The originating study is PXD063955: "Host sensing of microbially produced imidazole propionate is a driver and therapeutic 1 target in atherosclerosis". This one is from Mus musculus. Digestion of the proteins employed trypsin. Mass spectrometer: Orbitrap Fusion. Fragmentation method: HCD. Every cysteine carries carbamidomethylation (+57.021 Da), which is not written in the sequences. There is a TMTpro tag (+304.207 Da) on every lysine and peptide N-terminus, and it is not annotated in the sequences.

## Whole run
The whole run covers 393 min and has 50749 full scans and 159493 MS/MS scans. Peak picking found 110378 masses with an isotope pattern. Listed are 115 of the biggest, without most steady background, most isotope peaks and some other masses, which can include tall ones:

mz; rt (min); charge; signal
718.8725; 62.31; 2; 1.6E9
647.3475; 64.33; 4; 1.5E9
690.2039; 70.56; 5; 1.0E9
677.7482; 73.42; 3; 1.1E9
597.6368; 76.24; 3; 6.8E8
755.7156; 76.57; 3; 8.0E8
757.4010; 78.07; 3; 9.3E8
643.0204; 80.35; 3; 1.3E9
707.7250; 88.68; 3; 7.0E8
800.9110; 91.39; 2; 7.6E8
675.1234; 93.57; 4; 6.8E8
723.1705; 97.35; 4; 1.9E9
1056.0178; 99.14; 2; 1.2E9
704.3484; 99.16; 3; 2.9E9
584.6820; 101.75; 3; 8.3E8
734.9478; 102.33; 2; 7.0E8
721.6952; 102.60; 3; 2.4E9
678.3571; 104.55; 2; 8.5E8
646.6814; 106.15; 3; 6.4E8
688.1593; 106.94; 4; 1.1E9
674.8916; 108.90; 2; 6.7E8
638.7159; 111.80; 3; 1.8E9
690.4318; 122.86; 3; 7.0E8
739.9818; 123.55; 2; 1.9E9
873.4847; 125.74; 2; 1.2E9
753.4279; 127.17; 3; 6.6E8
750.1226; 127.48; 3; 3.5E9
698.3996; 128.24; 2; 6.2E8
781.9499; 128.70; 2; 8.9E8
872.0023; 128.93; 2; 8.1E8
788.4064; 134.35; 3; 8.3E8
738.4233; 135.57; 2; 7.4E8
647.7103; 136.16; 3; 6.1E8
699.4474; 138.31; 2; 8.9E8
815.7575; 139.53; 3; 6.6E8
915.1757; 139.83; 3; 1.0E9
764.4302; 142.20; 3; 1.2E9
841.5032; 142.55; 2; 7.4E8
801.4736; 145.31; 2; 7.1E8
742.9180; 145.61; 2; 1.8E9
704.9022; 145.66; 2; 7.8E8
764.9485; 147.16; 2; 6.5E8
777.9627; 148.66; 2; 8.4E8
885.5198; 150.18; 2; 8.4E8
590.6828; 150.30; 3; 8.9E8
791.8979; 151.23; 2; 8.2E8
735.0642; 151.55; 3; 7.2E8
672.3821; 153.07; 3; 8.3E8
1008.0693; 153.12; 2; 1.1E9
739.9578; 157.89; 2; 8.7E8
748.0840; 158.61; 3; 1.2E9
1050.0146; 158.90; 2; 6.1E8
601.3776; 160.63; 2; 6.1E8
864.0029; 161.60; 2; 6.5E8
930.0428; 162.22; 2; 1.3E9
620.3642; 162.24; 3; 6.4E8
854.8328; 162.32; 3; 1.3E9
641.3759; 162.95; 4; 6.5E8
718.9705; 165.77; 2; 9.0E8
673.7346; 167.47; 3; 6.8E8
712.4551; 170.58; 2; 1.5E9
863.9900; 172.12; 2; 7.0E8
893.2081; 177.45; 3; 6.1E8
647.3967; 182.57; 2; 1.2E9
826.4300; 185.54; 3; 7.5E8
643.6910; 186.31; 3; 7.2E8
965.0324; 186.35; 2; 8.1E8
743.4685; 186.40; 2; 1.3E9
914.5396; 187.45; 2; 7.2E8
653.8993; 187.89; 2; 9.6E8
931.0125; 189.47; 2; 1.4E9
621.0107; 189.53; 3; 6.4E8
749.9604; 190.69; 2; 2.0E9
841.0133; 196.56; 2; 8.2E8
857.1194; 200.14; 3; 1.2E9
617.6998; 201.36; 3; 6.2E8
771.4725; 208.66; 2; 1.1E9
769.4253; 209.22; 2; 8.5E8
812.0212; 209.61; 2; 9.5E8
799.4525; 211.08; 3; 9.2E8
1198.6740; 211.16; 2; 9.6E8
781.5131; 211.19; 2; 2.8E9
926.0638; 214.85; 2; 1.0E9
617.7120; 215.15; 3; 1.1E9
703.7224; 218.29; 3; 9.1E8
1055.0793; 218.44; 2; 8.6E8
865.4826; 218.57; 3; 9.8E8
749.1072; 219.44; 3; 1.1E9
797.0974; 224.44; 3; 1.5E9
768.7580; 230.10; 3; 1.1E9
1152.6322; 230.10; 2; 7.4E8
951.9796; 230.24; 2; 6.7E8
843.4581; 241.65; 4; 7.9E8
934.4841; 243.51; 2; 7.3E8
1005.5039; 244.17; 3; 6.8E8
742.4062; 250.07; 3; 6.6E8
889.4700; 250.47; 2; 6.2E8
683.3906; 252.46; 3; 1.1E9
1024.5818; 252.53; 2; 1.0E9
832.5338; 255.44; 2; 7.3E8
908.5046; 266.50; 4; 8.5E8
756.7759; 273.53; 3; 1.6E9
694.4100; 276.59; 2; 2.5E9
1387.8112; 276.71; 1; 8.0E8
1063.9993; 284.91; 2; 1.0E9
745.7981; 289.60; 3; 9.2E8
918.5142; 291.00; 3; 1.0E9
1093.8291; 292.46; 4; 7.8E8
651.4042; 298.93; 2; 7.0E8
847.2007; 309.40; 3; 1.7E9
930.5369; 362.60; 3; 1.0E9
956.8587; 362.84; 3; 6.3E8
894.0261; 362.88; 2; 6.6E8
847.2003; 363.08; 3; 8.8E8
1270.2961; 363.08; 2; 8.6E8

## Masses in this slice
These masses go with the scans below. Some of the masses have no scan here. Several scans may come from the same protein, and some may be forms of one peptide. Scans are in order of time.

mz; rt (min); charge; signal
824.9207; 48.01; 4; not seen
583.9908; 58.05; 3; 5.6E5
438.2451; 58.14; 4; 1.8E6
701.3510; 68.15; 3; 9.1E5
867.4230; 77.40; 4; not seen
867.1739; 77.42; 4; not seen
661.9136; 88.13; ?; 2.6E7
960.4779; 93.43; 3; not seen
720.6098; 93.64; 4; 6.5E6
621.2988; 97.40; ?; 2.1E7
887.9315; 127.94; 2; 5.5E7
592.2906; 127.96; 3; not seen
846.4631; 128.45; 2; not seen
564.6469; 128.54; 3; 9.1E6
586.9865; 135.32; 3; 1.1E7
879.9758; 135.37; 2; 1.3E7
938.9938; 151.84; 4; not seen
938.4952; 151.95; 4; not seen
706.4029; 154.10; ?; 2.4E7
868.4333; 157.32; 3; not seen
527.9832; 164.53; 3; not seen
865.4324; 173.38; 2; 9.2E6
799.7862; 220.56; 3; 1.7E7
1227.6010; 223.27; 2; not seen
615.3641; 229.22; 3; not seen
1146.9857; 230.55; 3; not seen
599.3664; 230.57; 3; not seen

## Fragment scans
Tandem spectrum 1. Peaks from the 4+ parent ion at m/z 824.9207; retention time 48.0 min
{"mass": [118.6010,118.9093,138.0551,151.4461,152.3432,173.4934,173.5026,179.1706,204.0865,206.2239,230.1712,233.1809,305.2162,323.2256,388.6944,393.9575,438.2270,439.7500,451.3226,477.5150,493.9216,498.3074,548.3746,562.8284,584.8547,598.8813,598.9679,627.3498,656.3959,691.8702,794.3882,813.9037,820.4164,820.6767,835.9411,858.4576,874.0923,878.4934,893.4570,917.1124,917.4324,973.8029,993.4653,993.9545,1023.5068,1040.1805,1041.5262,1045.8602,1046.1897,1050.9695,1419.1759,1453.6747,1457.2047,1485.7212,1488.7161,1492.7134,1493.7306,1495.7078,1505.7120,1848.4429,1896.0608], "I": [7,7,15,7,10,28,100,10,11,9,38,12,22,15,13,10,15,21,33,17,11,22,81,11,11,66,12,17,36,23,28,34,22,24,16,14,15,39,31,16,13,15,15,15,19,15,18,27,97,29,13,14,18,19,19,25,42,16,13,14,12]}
Call: KEEEEEEDEDDDSKEPK
Chance of being right: 0.99
Next best: none in contention
Assignments: 305.2162 (tag ion), 451.3226 (y1), 498.3074 (b3(2+)), 548.3746 (y2), 562.8284 (b4(2+)), 598.8813 (y5(2+)), 627.3498 (b5(2+)), 656.3959 (y6(2+)), 691.8702 (b6(2+)), 813.9037 (b8(2+)), 820.4164 (precursor-H2O(4+)), 820.6767 (precursor-NH3(4+)), 835.9411 (y9(2+)), 874.0923 (b14(3+)), 893.4570 (y10(2+)), 917.1124 (b15(3+)), 993.4653 (b11(2+)), 1050.9695 (b12(2+))

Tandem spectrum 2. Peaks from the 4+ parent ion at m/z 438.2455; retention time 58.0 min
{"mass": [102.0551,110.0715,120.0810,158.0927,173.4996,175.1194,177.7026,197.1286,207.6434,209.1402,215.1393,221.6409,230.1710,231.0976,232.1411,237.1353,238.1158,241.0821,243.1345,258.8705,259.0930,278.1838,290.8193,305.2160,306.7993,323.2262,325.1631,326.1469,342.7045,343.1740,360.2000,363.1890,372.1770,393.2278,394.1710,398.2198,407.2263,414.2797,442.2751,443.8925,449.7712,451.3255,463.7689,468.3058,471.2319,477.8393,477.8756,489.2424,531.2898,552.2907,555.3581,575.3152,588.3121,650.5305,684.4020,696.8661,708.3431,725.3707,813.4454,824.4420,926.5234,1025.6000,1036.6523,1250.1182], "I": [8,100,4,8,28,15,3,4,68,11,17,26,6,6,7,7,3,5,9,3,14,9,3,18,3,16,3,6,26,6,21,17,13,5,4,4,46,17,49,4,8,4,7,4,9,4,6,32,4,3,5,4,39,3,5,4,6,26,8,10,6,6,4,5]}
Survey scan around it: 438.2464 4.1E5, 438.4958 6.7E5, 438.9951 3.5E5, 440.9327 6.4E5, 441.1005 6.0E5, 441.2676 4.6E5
Call: HLEEIVHVEQGR
Chance of being right: 0.99
Next best: none in contention
Assignments: 102.0551 (immonium E), 110.0715 (immonium H), 158.0927 (y1-NH3), 175.1194 (y1), 209.1402 (internal VH-CO), 215.1393 (internal LE-CO), 221.6409 (b1(2+)), 231.0976 (internal EE-CO), 232.1411 (y2), 237.1353 (internal VH), 241.0821 (internal EE-H2O), 243.1345 (internal LE), 259.0930 (internal EE), 278.1838 (b2(2+)), 305.2160 (tag ion), 342.7045 (b3(2+)), 343.1740 (y3-NH3), 360.2000 (y3), 363.1890 (y6(2+)), 372.1770 (internal LEE), 398.2198 (b4-H2O(2+)), 407.2263 (b4(2+)), 414.2797 (a1), 442.2751 (b1), 463.7689 (b5(2+)), 471.2319 (y4-H2O), 489.2424 (y4), 555.3581 (b2), 588.3121 (y5), 684.4020 (b3), 708.3431 (y6-NH3), 725.3707 (y6), 813.4454 (b4), 824.4420 (y7), 926.5234 (b5), 1025.6000 (b6)

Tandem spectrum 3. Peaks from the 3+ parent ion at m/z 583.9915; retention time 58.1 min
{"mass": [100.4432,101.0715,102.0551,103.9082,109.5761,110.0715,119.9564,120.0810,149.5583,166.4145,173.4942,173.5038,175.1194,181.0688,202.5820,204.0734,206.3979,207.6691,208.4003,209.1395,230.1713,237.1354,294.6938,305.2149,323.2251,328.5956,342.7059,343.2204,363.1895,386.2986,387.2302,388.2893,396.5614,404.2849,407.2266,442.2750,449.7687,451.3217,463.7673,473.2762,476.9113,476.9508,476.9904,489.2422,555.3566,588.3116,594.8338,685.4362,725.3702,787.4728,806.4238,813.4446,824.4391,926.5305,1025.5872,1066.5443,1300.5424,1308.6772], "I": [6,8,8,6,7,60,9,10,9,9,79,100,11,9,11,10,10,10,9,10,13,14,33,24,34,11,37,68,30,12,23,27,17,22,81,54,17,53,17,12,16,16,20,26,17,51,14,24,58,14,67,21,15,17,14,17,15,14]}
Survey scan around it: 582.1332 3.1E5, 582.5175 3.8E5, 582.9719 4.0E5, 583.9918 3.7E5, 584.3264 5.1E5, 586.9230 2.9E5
The same neutral mass as scan 2, in a different charge state and at about the same time. Recurring here: scan 2's b5(2+), b6, y1, y4, y5, y6, y6(2+) and y7.
Call: HLEEIVHVEQGR
Chance of being right: 0.99
Next best: none in contention
Assignments: 101.0715 (immonium Q), 102.0551 (immonium E), 110.0715 (immonium H), 175.1194 (y1), 209.1395 (internal VH-CO), 237.1354 (internal VH), 305.2149 (tag ion), 342.7059 (b3(2+)), 363.1895 (y6(2+)), 407.2266 (b4(2+)), 442.2750 (b1), 463.7673 (b5(2+)), 489.2422 (y4), 555.3566 (b2), 588.3116 (y5), 725.3702 (y6), 806.4238 (y7-H2O), 813.4446 (b4), 824.4391 (y7), 926.5305 (b5), 1025.5872 (b6)

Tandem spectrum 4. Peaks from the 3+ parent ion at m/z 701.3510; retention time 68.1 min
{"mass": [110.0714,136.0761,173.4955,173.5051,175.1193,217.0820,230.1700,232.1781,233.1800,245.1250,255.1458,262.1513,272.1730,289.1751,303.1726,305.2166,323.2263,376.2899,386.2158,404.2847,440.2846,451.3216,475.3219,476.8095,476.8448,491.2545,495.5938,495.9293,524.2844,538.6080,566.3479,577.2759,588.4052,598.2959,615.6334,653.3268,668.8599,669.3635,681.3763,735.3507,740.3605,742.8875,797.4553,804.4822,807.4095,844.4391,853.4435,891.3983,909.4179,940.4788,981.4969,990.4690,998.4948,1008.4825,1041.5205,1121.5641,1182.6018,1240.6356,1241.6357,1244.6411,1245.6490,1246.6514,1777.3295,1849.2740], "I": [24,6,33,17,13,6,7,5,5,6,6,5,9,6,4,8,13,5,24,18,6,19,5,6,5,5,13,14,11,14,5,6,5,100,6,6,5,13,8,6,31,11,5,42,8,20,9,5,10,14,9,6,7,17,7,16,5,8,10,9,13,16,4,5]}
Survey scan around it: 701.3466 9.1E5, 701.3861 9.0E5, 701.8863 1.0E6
Call: EGEDSSVIHYDDK
Chance of being right: 0.90
Next best: none in contention
Assignments: 110.0714 (immonium H), 136.0761 (immonium Y), 305.2166 (tag ion), 451.3216 (y1), 491.2545 (y5(2+)), 566.3479 (y2), 681.3763 (y3), 735.3507 (b4), 844.4391 (y4), 891.3983 (b6-H2O), 909.4179 (b6), 981.4969 (y5), 990.4690 (b7-H2O), 1008.4825 (b7), 1121.5641 (b8)

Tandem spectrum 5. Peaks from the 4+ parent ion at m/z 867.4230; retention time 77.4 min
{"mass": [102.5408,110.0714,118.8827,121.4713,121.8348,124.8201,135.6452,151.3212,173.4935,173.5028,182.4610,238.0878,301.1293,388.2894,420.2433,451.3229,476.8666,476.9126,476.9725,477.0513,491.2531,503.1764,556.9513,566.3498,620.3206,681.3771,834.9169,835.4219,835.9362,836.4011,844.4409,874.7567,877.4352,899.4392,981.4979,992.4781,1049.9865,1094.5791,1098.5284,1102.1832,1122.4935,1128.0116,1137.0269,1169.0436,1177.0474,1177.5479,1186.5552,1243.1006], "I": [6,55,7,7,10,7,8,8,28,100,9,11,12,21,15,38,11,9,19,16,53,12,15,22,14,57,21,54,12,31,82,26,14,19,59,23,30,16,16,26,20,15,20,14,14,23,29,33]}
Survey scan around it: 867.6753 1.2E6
Call: DEATDGGGDNKEGEDSSVIHYDDK picked at isotope +1
Chance of being right: 0.99
Next best: none in contention
Assignments: 110.0714 (immonium H), 301.1293 (internal HY), 420.2433 (b1), 451.3229 (y1), 491.2531 (y5(2+)), 566.3498 (y2), 620.3206 (b3), 681.3771 (y3), 834.9169 (b11(2+)), 835.4219 (b11(2+)+i), 836.4011 (b5), 844.4409 (y4), 874.7567 (b20(3+)), 877.4352 (y19(3+)), 899.4392 (b12(2+)), 981.4979 (y5), 992.4781 (b14(2+)), 1049.9865 (b15(2+)), 1094.5791 (y6), 1122.4935 (b9), 1128.0116 (b17-H2O(2+)), 1137.0269 (b17(2+)), 1177.5479 (b18-H2O(2+)), 1186.5552 (b18(2+)), 1243.1006 (b19(2+))

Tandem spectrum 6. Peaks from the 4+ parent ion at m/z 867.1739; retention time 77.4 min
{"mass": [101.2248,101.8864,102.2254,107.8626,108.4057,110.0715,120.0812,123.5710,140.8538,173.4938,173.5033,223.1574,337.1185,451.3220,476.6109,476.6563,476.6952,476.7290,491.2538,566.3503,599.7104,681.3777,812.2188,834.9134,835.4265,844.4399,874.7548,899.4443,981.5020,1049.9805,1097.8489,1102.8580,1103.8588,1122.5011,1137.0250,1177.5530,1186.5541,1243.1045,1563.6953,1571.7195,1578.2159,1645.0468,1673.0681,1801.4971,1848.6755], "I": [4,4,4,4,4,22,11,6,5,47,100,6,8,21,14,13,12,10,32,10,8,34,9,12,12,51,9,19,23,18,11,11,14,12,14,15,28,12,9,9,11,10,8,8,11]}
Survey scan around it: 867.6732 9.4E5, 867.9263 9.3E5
Relative to scan 4, the neutral mass is about 1363.64 Da heavier. Recurring here: that scan's y1, y2, y3, y4, y5 and y5(2+).
Call: DEATDGGGDNKEGEDSSVIHYDDK
Chance of being right: 0.90
Next best: none in contention
Assignments: 110.0715 (immonium H), 451.3220 (y1), 491.2538 (y5(2+)), 566.3503 (y2), 681.3777 (y3), 844.4399 (y4), 874.7548 (b20(3+)), 899.4443 (b12(2+)), 981.5020 (y5), 1122.5011 (b9), 1137.0250 (b17(2+)), 1177.5530 (b18-H2O(2+)), 1186.5541 (b18(2+)), 1243.1045 (b19(2+))

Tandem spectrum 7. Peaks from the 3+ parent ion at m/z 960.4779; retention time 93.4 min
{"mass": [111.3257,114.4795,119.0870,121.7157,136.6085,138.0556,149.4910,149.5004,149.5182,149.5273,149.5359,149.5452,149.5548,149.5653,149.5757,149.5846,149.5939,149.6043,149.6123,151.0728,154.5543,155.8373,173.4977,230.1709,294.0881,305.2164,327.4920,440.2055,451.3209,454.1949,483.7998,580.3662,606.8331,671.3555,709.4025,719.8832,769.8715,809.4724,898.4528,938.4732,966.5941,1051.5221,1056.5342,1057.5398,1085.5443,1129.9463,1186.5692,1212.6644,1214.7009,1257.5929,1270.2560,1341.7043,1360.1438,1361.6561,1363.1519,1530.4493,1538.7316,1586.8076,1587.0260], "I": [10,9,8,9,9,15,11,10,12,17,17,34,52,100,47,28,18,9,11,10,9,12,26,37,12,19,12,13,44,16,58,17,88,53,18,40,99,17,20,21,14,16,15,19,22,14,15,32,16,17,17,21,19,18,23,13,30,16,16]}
Call: KNDMDEPPSGDFGGDEEK
Chance of being right: 0.99
Next best: none in contention
Assignments: 305.2164 (tag ion), 451.3209 (y1), 454.1949 (internal PPSGD), 483.7998 (b3(2+)), 580.3662 (y2), 606.8331 (b5(2+)), 671.3555 (b6(2+)), 709.4025 (y3), 719.8832 (b7(2+)), 769.8715 (y12(2+)), 938.4732 (y6), 966.5941 (b3), 1085.5443 (y7), 1212.6644 (b5), 1257.5929 (y9), 1341.7043 (b6), 1538.7316 (y12)

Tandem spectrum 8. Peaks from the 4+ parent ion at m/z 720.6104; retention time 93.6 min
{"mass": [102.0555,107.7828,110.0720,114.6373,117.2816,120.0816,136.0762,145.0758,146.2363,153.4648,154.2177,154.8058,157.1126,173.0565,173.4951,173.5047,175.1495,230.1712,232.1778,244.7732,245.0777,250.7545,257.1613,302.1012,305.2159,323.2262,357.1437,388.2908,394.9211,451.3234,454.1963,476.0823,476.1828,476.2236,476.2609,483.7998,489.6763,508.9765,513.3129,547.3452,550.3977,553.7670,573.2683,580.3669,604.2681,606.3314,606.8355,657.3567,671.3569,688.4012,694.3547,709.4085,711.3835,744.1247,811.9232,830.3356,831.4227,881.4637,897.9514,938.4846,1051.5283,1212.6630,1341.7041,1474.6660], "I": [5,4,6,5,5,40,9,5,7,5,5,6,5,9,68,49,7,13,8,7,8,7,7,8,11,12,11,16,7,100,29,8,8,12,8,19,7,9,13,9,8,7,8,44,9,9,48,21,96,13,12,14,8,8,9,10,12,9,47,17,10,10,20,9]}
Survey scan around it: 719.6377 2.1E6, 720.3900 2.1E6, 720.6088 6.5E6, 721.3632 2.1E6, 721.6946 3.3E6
The same neutral mass as scan 7, in a different charge state and at about the same time. Recurring here: scan 7's b5, b5(2+), b6, b6(2+), y1, y2, y3 and y6.
Call: KNDMDEPPSGDFGGDEEK
Chance of being right: 0.99
Next best: none in contention
Assignments: 102.0555 (immonium E), 120.0816 (immonium F), 173.0565 (internal GD), 245.0777 (internal DE), 302.1012 (internal GDE), 305.2159 (tag ion), 357.1437 (internal PSGD), 451.3234 (y1), 454.1963 (internal PPSGD), 483.7998 (b3(2+)), 580.3669 (y2), 606.8355 (b5(2+)), 671.3569 (b6(2+)), 709.4085 (y3), 811.9232 (b9(2+)), 881.4637 (y5), 897.9514 (b11(2+)), 938.4846 (y6), 1212.6630 (b5), 1341.7041 (b6)

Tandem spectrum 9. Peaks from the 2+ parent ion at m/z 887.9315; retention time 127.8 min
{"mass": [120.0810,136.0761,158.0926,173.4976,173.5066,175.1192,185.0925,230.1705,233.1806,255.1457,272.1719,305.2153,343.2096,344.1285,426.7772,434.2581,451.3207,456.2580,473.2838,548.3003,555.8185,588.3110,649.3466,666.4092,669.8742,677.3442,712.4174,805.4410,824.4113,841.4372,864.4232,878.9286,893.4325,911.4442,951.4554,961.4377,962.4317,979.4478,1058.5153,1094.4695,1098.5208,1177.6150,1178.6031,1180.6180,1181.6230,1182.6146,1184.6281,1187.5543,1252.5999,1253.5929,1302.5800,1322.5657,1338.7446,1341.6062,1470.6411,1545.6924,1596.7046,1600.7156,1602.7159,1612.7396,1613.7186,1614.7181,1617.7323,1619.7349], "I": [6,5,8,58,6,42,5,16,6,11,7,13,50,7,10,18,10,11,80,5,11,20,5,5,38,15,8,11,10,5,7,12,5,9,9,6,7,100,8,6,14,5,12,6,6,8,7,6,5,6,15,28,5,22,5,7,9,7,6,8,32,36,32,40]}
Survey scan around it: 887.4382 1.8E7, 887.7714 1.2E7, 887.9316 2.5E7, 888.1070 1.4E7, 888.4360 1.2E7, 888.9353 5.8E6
Call: ENEFSFEDNAIR
Chance of being right: 0.99
Next best: none in contention
Assignments: 120.0810 (immonium F), 158.0926 (y1-NH3), 175.1192 (y1), 305.2153 (tag ion), 434.2581 (b1), 456.2580 (y4-NH3), 473.2838 (y4), 548.3003 (b2), 588.3110 (y5), 649.3466 (a3), 677.3442 (b3), 824.4113 (b4), 864.4232 (y7), 878.9286 (precursor-H2O(2+)), 893.4325 (b5-H2O), 911.4442 (b5), 951.4554 (y8), 1058.5153 (b6), 1098.5208 (y9), 1187.5543 (b7), 1302.5800 (b8), 1341.6062 (y11), 1470.6411 (b10-NH3)

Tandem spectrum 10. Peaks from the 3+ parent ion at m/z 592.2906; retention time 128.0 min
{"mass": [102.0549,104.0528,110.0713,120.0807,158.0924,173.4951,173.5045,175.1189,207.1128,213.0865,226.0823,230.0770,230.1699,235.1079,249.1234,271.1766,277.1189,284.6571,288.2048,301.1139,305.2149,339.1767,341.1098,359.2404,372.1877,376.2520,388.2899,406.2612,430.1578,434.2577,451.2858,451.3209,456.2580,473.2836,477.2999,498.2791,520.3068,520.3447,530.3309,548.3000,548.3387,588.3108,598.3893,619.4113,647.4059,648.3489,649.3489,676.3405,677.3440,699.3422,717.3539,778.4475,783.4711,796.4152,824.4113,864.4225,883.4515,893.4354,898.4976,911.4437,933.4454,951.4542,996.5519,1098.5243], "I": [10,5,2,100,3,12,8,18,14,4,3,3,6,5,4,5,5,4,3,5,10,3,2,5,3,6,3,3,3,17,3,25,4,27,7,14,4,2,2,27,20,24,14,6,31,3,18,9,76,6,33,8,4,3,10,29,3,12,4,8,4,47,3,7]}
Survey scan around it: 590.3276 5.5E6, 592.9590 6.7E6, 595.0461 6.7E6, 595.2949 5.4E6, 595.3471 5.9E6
The same neutral mass as scan 9, at another charge and at about the same time. Shared peaks include scan 9's b4, b5, y1, y4, y5, y7, y8 and y9.
Call: ENEFSFEDNAIR
Chance of being right: 0.99
Next best: none in contention
Assignments: 102.0549 (immonium E), 120.0807 (immonium F), 158.0924 (y1-NH3), 175.1189 (y1), 207.1128 (internal FS-CO), 230.0770 (internal DN), 235.1079 (internal FS), 249.1234 (internal EF-CO), 271.1766 (y2-NH3), 277.1189 (internal EF), 288.2048 (y2), 301.1139 (internal DNA), 305.2149 (tag ion), 359.2404 (y3), 406.2612 (a1), 430.1578 (internal EDNA), 434.2577 (b1), 456.2580 (y4-NH3), 473.2836 (y4), 520.3068 (a2), 548.3000 (b2), 588.3108 (y5), 649.3489 (a3), 677.3440 (b3), 699.3422 (y6-H2O), 717.3539 (y6), 796.4152 (a4), 824.4113 (b4), 864.4225 (y7), 883.4515 (a5), 893.4354 (b5-H2O), 911.4437 (b5), 933.4454 (y8-H2O), 951.4542 (y8), 1098.5243 (y9)

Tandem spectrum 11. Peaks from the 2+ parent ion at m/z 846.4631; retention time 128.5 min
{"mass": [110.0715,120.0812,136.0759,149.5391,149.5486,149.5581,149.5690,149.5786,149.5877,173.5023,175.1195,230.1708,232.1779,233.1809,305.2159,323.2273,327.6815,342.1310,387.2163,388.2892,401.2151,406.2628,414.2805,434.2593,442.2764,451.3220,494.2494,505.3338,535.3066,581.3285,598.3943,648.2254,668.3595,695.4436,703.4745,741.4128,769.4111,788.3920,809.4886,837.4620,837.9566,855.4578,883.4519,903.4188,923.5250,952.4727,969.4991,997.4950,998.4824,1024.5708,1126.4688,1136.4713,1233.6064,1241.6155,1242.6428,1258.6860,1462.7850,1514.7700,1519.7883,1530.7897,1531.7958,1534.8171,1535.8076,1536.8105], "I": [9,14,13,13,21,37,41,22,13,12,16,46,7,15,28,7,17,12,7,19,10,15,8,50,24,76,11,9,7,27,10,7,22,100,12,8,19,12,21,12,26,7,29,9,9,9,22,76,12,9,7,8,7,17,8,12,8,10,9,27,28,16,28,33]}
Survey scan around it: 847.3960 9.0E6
Call: EFSTNNPFK
Chance of being right: 0.99
Next best: none in contention
Assignments: 120.0812 (immonium F), 305.2159 (tag ion), 406.2628 (a1), 434.2593 (b1), 451.3220 (y1), 581.3285 (b2), 598.3943 (y2), 668.3595 (b3), 695.4436 (y3), 741.4128 (a4), 769.4111 (b4), 809.4886 (y4), 837.4620 (precursor-H2O(2+)), 837.9566 (precursor-NH3(2+)), 855.4578 (a5), 883.4519 (b5), 923.5250 (y5), 969.4991 (a6), 997.4950 (b6), 1024.5708 (y6), 1241.6155 (b8), 1258.6860 (y8)

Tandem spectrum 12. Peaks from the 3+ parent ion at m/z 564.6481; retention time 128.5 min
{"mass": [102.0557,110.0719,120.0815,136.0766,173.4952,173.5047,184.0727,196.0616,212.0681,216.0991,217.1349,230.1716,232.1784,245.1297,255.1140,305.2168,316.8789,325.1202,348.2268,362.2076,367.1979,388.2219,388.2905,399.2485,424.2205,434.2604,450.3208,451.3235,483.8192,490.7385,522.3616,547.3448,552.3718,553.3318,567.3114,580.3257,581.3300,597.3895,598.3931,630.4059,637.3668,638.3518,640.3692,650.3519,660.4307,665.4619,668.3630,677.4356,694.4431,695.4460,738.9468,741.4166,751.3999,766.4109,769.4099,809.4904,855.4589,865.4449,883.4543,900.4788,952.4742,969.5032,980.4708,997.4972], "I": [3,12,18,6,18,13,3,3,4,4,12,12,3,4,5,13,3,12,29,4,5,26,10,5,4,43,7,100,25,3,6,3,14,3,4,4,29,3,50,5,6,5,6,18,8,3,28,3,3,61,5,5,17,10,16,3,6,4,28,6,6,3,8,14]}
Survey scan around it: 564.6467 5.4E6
Same neutral mass as scan 11, at another charge and at about the same time. Recurring here: that scan's b3, b4, b5, b6, y1, y2, y3 and y4.
Call: EFSTNNPFK
Chance of being right: 0.99
Next best: none in contention
Assignments: 102.0557 (immonium E), 120.0815 (immonium F), 216.0991 (internal TN), 217.1349 (internal PF-CO), 245.1297 (internal PF), 305.2168 (tag ion), 348.2268 (y3(2+)), 434.2604 (b1), 451.3235 (y1), 553.3318 (a2), 581.3300 (b2), 598.3931 (y2), 640.3692 (a3), 650.3519 (b3-H2O), 668.3630 (b3), 677.4356 (y3-H2O), 695.4460 (y3), 741.4166 (a4), 751.3999 (b4-H2O), 769.4099 (b4), 809.4904 (y4), 855.4589 (a5), 865.4449 (b5-H2O), 883.4543 (b5), 969.5032 (a6), 980.4708 (b6-NH3), 997.4972 (b6)

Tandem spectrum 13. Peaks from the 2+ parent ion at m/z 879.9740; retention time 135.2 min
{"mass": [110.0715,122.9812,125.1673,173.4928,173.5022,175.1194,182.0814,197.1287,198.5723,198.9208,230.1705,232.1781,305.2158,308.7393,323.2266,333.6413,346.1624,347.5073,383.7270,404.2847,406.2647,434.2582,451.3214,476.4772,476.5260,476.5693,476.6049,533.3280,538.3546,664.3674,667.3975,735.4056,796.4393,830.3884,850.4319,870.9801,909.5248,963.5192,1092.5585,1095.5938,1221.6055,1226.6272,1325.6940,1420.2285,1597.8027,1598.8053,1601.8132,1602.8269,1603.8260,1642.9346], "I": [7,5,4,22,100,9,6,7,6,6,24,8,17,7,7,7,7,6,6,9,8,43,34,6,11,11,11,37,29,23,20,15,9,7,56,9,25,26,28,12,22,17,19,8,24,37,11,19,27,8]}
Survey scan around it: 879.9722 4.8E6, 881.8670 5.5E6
Call: EVMADLEESK
Chance of being right: 0.99
Next best: none in contention
Assignments: 305.2158 (tag ion), 406.2647 (a1), 434.2582 (b1), 451.3214 (y1), 533.3280 (b2), 538.3546 (y2), 664.3674 (b3), 667.3975 (y3), 735.4056 (b4), 796.4393 (y4), 850.4319 (b5), 870.9801 (precursor-H2O(2+)), 909.5248 (y5), 963.5192 (b6), 1092.5585 (b7), 1095.5938 (y7), 1221.6055 (b8), 1226.6272 (y8), 1325.6940 (y9)

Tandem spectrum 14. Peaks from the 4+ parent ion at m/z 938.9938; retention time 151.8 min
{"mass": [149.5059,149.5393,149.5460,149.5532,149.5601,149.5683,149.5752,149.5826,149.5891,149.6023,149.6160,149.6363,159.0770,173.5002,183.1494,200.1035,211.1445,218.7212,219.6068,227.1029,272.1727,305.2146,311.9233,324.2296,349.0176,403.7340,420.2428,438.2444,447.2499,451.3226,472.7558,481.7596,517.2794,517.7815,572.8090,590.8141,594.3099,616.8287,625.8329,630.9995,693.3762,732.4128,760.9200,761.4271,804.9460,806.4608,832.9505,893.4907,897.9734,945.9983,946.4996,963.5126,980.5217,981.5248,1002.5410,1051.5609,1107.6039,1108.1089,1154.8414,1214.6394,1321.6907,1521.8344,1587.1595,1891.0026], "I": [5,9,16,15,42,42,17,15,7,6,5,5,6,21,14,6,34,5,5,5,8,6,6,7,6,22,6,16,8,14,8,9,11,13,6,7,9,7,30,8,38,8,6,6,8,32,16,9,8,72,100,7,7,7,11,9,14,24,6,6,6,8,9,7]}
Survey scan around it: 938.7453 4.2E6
Call: DSSVLSSAQAASEPLLPEGSGPSSSQTATKPR picked at isotope +2
Chance of being right: 0.90
Next best: none in contention
Assignments: 272.1727 (y2), 305.2146 (tag ion), 324.2296 (internal PLL), 420.2428 (b1), 594.3099 (b3), 630.9995 (y16(3+)), 693.3762 (b4), 732.4128 (y11(2+)), 760.9200 (y12(2+)), 761.4271 (y12(2+)+i), 806.4608 (b5), 832.9505 (y14(2+)), 893.4907 (b6), 945.9983 (y16(2+)), 946.4996 (y16(2+)+i), 980.5217 (b7), 981.5248 (b7+i), 1002.5410 (y17(2+)), 1051.5609 (b8), 1107.6039 (y19(2+)), 1108.1089 (y19(2+)+i), 1321.6907 (b11), 1891.0026 (y16)

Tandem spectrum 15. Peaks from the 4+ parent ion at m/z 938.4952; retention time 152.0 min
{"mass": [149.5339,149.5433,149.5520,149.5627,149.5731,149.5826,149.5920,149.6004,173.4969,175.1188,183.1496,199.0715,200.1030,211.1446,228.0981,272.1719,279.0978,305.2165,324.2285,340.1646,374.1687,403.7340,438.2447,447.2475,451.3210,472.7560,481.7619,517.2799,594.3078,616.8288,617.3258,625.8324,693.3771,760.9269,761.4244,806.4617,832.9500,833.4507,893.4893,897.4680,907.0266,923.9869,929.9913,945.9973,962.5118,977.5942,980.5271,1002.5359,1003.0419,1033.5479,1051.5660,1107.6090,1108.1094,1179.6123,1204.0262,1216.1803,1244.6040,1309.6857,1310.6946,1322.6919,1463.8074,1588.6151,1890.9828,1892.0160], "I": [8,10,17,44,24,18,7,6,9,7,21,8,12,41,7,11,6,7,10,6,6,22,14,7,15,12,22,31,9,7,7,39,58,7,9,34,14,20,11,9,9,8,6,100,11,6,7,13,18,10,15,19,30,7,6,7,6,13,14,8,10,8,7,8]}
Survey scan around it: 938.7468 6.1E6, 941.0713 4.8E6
Call: DSSVLSSAQAASEPLLPEGSGPSSSQTATKPR
Chance of being right: 0.99
Next best: none in contention
Assignments: 175.1188 (y1), 272.1719 (y2), 305.2165 (tag ion), 324.2285 (internal PLL), 374.1687 (internal SSAQ), 594.3078 (b3), 693.3771 (b4), 760.9269 (y12(2+)), 761.4244 (y12(2+)+i), 806.4617 (b5), 832.9500 (y14(2+)), 833.4507 (y14(2+)+i), 893.4893 (b6), 897.4680 (y15(2+)), 945.9973 (y16(2+)), 962.5118 (b7-H2O), 977.5942 (y6), 980.5271 (b7), 1002.5359 (y17(2+)), 1003.0419 (y17(2+)+i), 1033.5479 (b8-H2O), 1051.5660 (b8), 1107.6090 (y19(2+)), 1108.1094 (y19(2+)+i), 1179.6123 (b9), 1463.8074 (y11), 1890.9828 (y16)

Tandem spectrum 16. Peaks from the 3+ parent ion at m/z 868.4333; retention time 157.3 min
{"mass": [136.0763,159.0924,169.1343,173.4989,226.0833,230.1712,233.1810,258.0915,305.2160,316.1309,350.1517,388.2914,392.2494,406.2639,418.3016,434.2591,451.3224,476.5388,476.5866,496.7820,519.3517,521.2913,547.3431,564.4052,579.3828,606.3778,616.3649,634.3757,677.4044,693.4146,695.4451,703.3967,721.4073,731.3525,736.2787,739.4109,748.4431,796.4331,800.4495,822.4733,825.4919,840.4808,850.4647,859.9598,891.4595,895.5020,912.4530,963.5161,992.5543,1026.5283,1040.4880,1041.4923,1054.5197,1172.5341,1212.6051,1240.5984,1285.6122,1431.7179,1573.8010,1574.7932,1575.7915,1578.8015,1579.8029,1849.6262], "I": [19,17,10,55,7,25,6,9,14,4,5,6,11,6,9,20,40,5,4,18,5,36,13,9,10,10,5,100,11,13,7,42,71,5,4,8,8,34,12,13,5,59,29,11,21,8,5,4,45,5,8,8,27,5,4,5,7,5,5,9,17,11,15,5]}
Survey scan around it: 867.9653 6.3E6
Call: SEIPCYWENQPVGCQK
Chance of being right: 0.99
Next best: none in contention
Assignments: 136.0763 (immonium Y), 159.0924 (immonium W), 258.0915 (internal PC), 305.2160 (tag ion), 316.1309 (internal WE), 350.1517 (internal YW), 392.2494 (b1), 451.3224 (y1), 496.7820 (y6(2+)), 521.2913 (b2), 579.3828 (y2), 606.3778 (a3), 616.3649 (b3-H2O), 634.3757 (b3), 736.2787 (internal PCYWE), 739.4109 (y3), 796.4331 (y4), 891.4595 (b5), 895.5020 (y5), 992.5543 (y6), 1026.5283 (a6), 1054.5197 (b6), 1212.6051 (a7), 1240.5984 (b7)

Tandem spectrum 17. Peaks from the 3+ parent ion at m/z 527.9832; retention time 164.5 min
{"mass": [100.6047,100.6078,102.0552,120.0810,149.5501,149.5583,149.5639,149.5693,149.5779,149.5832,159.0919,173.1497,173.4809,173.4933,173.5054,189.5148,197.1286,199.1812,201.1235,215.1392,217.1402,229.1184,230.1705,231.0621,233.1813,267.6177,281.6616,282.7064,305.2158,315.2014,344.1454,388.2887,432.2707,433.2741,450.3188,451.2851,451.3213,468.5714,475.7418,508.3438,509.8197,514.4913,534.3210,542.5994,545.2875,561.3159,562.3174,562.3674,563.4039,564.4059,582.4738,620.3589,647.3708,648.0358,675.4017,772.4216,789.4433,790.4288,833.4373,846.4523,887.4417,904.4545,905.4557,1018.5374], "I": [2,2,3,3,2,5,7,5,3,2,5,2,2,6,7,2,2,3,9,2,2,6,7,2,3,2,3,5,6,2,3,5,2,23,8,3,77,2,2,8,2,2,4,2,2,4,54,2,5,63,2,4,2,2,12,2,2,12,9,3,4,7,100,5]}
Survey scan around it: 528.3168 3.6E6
Call: QELDDILK
Chance of being right: 0.99
Next best: none in contention
Assignments: 102.0552 (immonium E), 201.1235 (internal LD-CO), 229.1184 (internal LD), 231.0621 (internal DD), 282.7064 (y2(2+)), 305.2158 (tag ion), 344.1454 (internal LDD), 433.2741 (b1), 451.3213 (y1), 534.3210 (a2), 545.2875 (b2-NH3), 562.3174 (b2), 564.4059 (y2), 675.4017 (b3), 772.4216 (b4-H2O), 790.4288 (b4), 887.4417 (b5-H2O), 905.4557 (b5), 1018.5374 (b6)

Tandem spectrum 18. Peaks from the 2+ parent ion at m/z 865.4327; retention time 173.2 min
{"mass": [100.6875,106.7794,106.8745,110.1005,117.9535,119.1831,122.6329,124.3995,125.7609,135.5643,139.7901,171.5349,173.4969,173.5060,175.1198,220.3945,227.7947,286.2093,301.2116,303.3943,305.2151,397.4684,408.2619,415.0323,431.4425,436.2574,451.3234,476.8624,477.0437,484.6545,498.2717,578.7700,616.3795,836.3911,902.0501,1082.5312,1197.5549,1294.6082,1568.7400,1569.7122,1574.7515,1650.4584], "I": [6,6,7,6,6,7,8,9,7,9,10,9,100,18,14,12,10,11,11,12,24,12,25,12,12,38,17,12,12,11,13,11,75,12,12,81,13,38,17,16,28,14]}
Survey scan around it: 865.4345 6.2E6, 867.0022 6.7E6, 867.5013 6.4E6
Call: MPN(deam)GMYDGSALIR
Chance of being right: 0.99
Next best: none in contention
Assignments: 175.1198 (y1), 305.2151 (tag ion), 408.2619 (a1), 436.2574 (b1), 616.3795 (y6), 836.3911 (b5), 1082.5312 (y10), 1197.5549 (y11), 1294.6082 (y12)

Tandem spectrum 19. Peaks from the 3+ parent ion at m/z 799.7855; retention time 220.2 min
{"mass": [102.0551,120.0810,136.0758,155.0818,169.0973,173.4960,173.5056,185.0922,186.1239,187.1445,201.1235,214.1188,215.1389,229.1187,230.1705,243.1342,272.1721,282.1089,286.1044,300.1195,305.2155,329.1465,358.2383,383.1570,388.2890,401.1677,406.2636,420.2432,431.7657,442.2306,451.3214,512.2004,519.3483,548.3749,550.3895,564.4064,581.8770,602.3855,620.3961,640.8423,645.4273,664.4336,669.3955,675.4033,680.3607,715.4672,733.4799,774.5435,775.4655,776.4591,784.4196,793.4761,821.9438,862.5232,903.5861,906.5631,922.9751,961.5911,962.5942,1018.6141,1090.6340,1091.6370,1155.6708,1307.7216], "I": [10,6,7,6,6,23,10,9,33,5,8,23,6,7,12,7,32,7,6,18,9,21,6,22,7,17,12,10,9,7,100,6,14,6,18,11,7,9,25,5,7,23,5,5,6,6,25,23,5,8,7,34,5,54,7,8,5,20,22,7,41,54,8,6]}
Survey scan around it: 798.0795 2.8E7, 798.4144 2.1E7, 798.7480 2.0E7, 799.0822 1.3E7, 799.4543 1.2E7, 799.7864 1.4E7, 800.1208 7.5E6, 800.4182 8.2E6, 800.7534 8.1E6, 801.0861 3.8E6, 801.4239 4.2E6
Call: not identified
A peptide near this m/z would explain some peaks: TITLEVEPSDTIENVK, charge 3, m/z 799.45; its peaks: 451.3214 (y1), 519.3483 (b2), 550.3895 (y2), 620.3961 (b3), 664.4336 (y3), 733.4799 (b4), 793.4761 (y4), 862.5232 (b5), 906.5631 (y5), 961.5911 (b6), 1090.6340 (b7)

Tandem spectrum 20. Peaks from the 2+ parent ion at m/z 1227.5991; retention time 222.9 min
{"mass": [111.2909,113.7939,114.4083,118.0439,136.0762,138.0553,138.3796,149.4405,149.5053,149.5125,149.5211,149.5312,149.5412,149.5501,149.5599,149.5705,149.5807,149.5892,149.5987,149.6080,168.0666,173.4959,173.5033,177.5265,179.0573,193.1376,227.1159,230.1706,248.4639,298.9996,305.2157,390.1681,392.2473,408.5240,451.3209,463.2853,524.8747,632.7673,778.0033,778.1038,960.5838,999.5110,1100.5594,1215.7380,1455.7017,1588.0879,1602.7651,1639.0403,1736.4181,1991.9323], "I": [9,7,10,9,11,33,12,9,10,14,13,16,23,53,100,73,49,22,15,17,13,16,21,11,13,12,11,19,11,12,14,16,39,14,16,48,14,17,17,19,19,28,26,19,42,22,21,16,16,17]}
Call: SAPYEFPEESPIEQLEER
Chance of being right: 0.90
Next best: none in contention
Assignments: 136.0762 (immonium Y), 305.2157 (tag ion), 390.1681 (internal PYE), 392.2473 (b1), 463.2853 (b2), 999.5110 (b6), 1100.5594 (y9), 1455.7017 (y12), 1602.7651 (y13), 1991.9323 (y16)

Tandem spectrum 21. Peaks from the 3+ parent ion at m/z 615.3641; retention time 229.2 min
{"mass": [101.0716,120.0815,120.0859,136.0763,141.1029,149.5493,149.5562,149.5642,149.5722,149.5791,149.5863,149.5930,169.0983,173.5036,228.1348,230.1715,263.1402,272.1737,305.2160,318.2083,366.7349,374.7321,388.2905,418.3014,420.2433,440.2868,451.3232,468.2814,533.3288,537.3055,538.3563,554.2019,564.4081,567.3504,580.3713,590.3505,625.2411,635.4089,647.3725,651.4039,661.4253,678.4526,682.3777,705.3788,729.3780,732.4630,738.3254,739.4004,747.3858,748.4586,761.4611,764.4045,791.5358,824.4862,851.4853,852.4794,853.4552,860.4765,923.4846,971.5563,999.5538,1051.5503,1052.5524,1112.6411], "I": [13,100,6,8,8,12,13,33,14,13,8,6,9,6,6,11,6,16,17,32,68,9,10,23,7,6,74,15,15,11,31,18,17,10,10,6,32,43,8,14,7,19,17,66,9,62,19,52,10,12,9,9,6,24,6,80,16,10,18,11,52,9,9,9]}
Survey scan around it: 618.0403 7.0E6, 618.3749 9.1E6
Call: YVDGLFLPPSK
Chance of being right: 0.99
Next best: none in contention
Assignments: 120.0815 (immonium F), 136.0763 (immonium Y), 305.2160 (tag ion), 318.2083 (y3(2+)), 366.7349 (y4(2+)), 440.2868 (a1), 451.3232 (y1), 468.2814 (b1), 538.3563 (y2), 567.3504 (b2), 635.4089 (y3), 682.3777 (b3), 732.4630 (y4), 739.4004 (b4), 824.4862 (a5), 852.4794 (b5), 971.5563 (a6), 999.5538 (b6), 1112.6411 (b7)

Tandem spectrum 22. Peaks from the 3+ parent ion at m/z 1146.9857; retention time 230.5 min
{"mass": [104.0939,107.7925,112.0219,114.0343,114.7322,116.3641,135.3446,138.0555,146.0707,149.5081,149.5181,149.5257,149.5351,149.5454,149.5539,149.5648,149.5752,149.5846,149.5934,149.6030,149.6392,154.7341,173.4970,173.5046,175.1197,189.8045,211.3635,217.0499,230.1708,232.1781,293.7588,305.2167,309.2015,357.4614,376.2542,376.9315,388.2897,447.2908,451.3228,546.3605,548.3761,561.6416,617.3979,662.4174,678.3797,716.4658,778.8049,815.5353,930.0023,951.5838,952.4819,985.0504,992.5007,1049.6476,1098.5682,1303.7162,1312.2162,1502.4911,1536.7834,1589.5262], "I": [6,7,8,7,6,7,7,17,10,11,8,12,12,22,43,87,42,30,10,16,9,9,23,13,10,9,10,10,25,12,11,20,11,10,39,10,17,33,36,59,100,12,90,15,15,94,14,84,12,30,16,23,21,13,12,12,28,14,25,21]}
Call: AAVAVVPLLSEDKPVTMSETENPK picked at isotope +1
Chance of being right: 0.99
Next best: none in contention
Assignments: 305.2167 (tag ion), 376.2542 (b1), 447.2908 (b2), 451.3228 (y1), 546.3605 (b3), 548.3761 (y2), 617.3979 (b4), 662.4174 (y3), 716.4658 (b5), 815.5353 (b6), 951.5838 (b13(2+)), 985.0504 (y12(2+)), 1049.6476 (b15(2+)), 1098.5682 (y14-NH3(2+)), 1312.2162 (y18(2+))

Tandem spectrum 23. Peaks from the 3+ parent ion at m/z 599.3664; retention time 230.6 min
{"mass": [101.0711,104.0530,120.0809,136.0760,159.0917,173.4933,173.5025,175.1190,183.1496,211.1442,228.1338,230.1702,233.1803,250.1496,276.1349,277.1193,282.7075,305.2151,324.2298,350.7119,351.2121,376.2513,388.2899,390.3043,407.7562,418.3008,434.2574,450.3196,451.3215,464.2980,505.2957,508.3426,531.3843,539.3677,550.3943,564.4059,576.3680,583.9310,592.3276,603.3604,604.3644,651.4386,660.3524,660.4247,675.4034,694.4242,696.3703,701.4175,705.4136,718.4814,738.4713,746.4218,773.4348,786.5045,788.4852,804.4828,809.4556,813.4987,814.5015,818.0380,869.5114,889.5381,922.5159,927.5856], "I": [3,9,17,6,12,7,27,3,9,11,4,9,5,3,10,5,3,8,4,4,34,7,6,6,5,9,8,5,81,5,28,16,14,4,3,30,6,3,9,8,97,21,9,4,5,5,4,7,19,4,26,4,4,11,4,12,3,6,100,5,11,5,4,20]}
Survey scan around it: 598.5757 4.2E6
Call: AEVPLIMSSIK
Chance of being right: 0.99
Next best: none in contention
Assignments: 104.0530 (immonium M), 183.1496 (internal PL-CO), 211.1442 (internal PL), 282.7075 (y2(2+)), 305.2151 (tag ion), 324.2298 (internal PLI), 376.2513 (b1), 451.3215 (y1), 505.2957 (b2), 564.4059 (y2), 576.3680 (a3), 604.3644 (b3), 651.4386 (y3), 701.4175 (b4), 738.4713 (y4), 786.5045 (a5), 814.5015 (b5), 869.5114 (y5), 927.5856 (b6)

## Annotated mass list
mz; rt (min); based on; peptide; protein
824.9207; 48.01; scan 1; KEEEEEEDEDDDSKEPK; Chd4
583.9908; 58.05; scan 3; HLEEIVHVEQGR; Ampd2
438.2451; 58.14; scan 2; HLEEIVHVEQGR; Ampd2
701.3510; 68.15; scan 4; EGEDSSVIHYDDK; Chd4
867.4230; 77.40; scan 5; DEATDGGGDNKEGEDSSVIHYDDK picked at isotope +1; Chd4
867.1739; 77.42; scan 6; DEATDGGGDNKEGEDSSVIHYDDK; Chd4
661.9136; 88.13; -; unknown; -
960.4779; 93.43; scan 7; KNDMDEPPSGDFGGDEEK; Chd4
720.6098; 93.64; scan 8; KNDMDEPPSGDFGGDEEK; Chd4
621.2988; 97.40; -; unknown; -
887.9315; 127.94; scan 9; ENEFSFEDNAIR; Chd4 (or a close relative)
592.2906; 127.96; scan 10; ENEFSFEDNAIR; Chd4 (or a close relative)
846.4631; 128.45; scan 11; EFSTNNPFK; Chd4
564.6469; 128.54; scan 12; EFSTNNPFK; Chd4
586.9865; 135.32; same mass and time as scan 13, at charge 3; EVMADLEESK; Ampd2
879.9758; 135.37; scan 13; EVMADLEESK; Ampd2
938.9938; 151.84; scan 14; DSSVLSSAQAASEPLLPEGSGPSSSQTATKPR picked at isotope +2; Zc3h11a
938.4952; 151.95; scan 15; DSSVLSSAQAASEPLLPEGSGPSSSQTATKPR; Zc3h11a
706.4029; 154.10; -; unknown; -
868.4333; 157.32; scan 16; SEIPCYWENQPVGCQK; Zc3h11a
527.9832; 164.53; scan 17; QELDDILK; Chd4 (or a close relative)
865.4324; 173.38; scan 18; MPN(deam)GMYDGSALIR; Chd4
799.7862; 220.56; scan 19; unknown; -
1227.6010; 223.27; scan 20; SAPYEFPEESPIEQLEER; Ampd2
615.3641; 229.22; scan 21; YVDGLFLPPSK; Zc3h11a
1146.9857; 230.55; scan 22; AAVAVVPLLSEDKPVTMSETENPK picked at isotope +1; Zc3h11a
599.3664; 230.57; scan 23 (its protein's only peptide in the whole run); AEVPLIMSSIK; Ntan1 (rests on one peptide)

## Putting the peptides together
- Scans 1, 4, 5, 6, 7, 8, 9, 10, 11, 12, 17 and 18: 8 peptides of Chromodomain-helicase-DNA-binding protein 4 (Chd4, Q6PDQ2). These scans cover residues 126-142, 204-212, 570-587, 811-822, 1028-1040, 1206-1213 and 1222-1245 of its 1915 residues. 2 of the peptides could also come from a close relative.
- Scans 2, 3, 13 and 20: 3 peptides of AMP deaminase 2 (Ampd2, Q9DBT5). These scans cover residues 87-104, 387-398 and 470-479 of its 824 residues.
- Scans 14, 15, 16, 21 and 22: 4 peptides of Zinc finger CCCH domain-containing protein 11A (Zc3h11a, Q6NZF1). These scans cover residues 62-77, 89-99 and 682-737 of its 792 residues.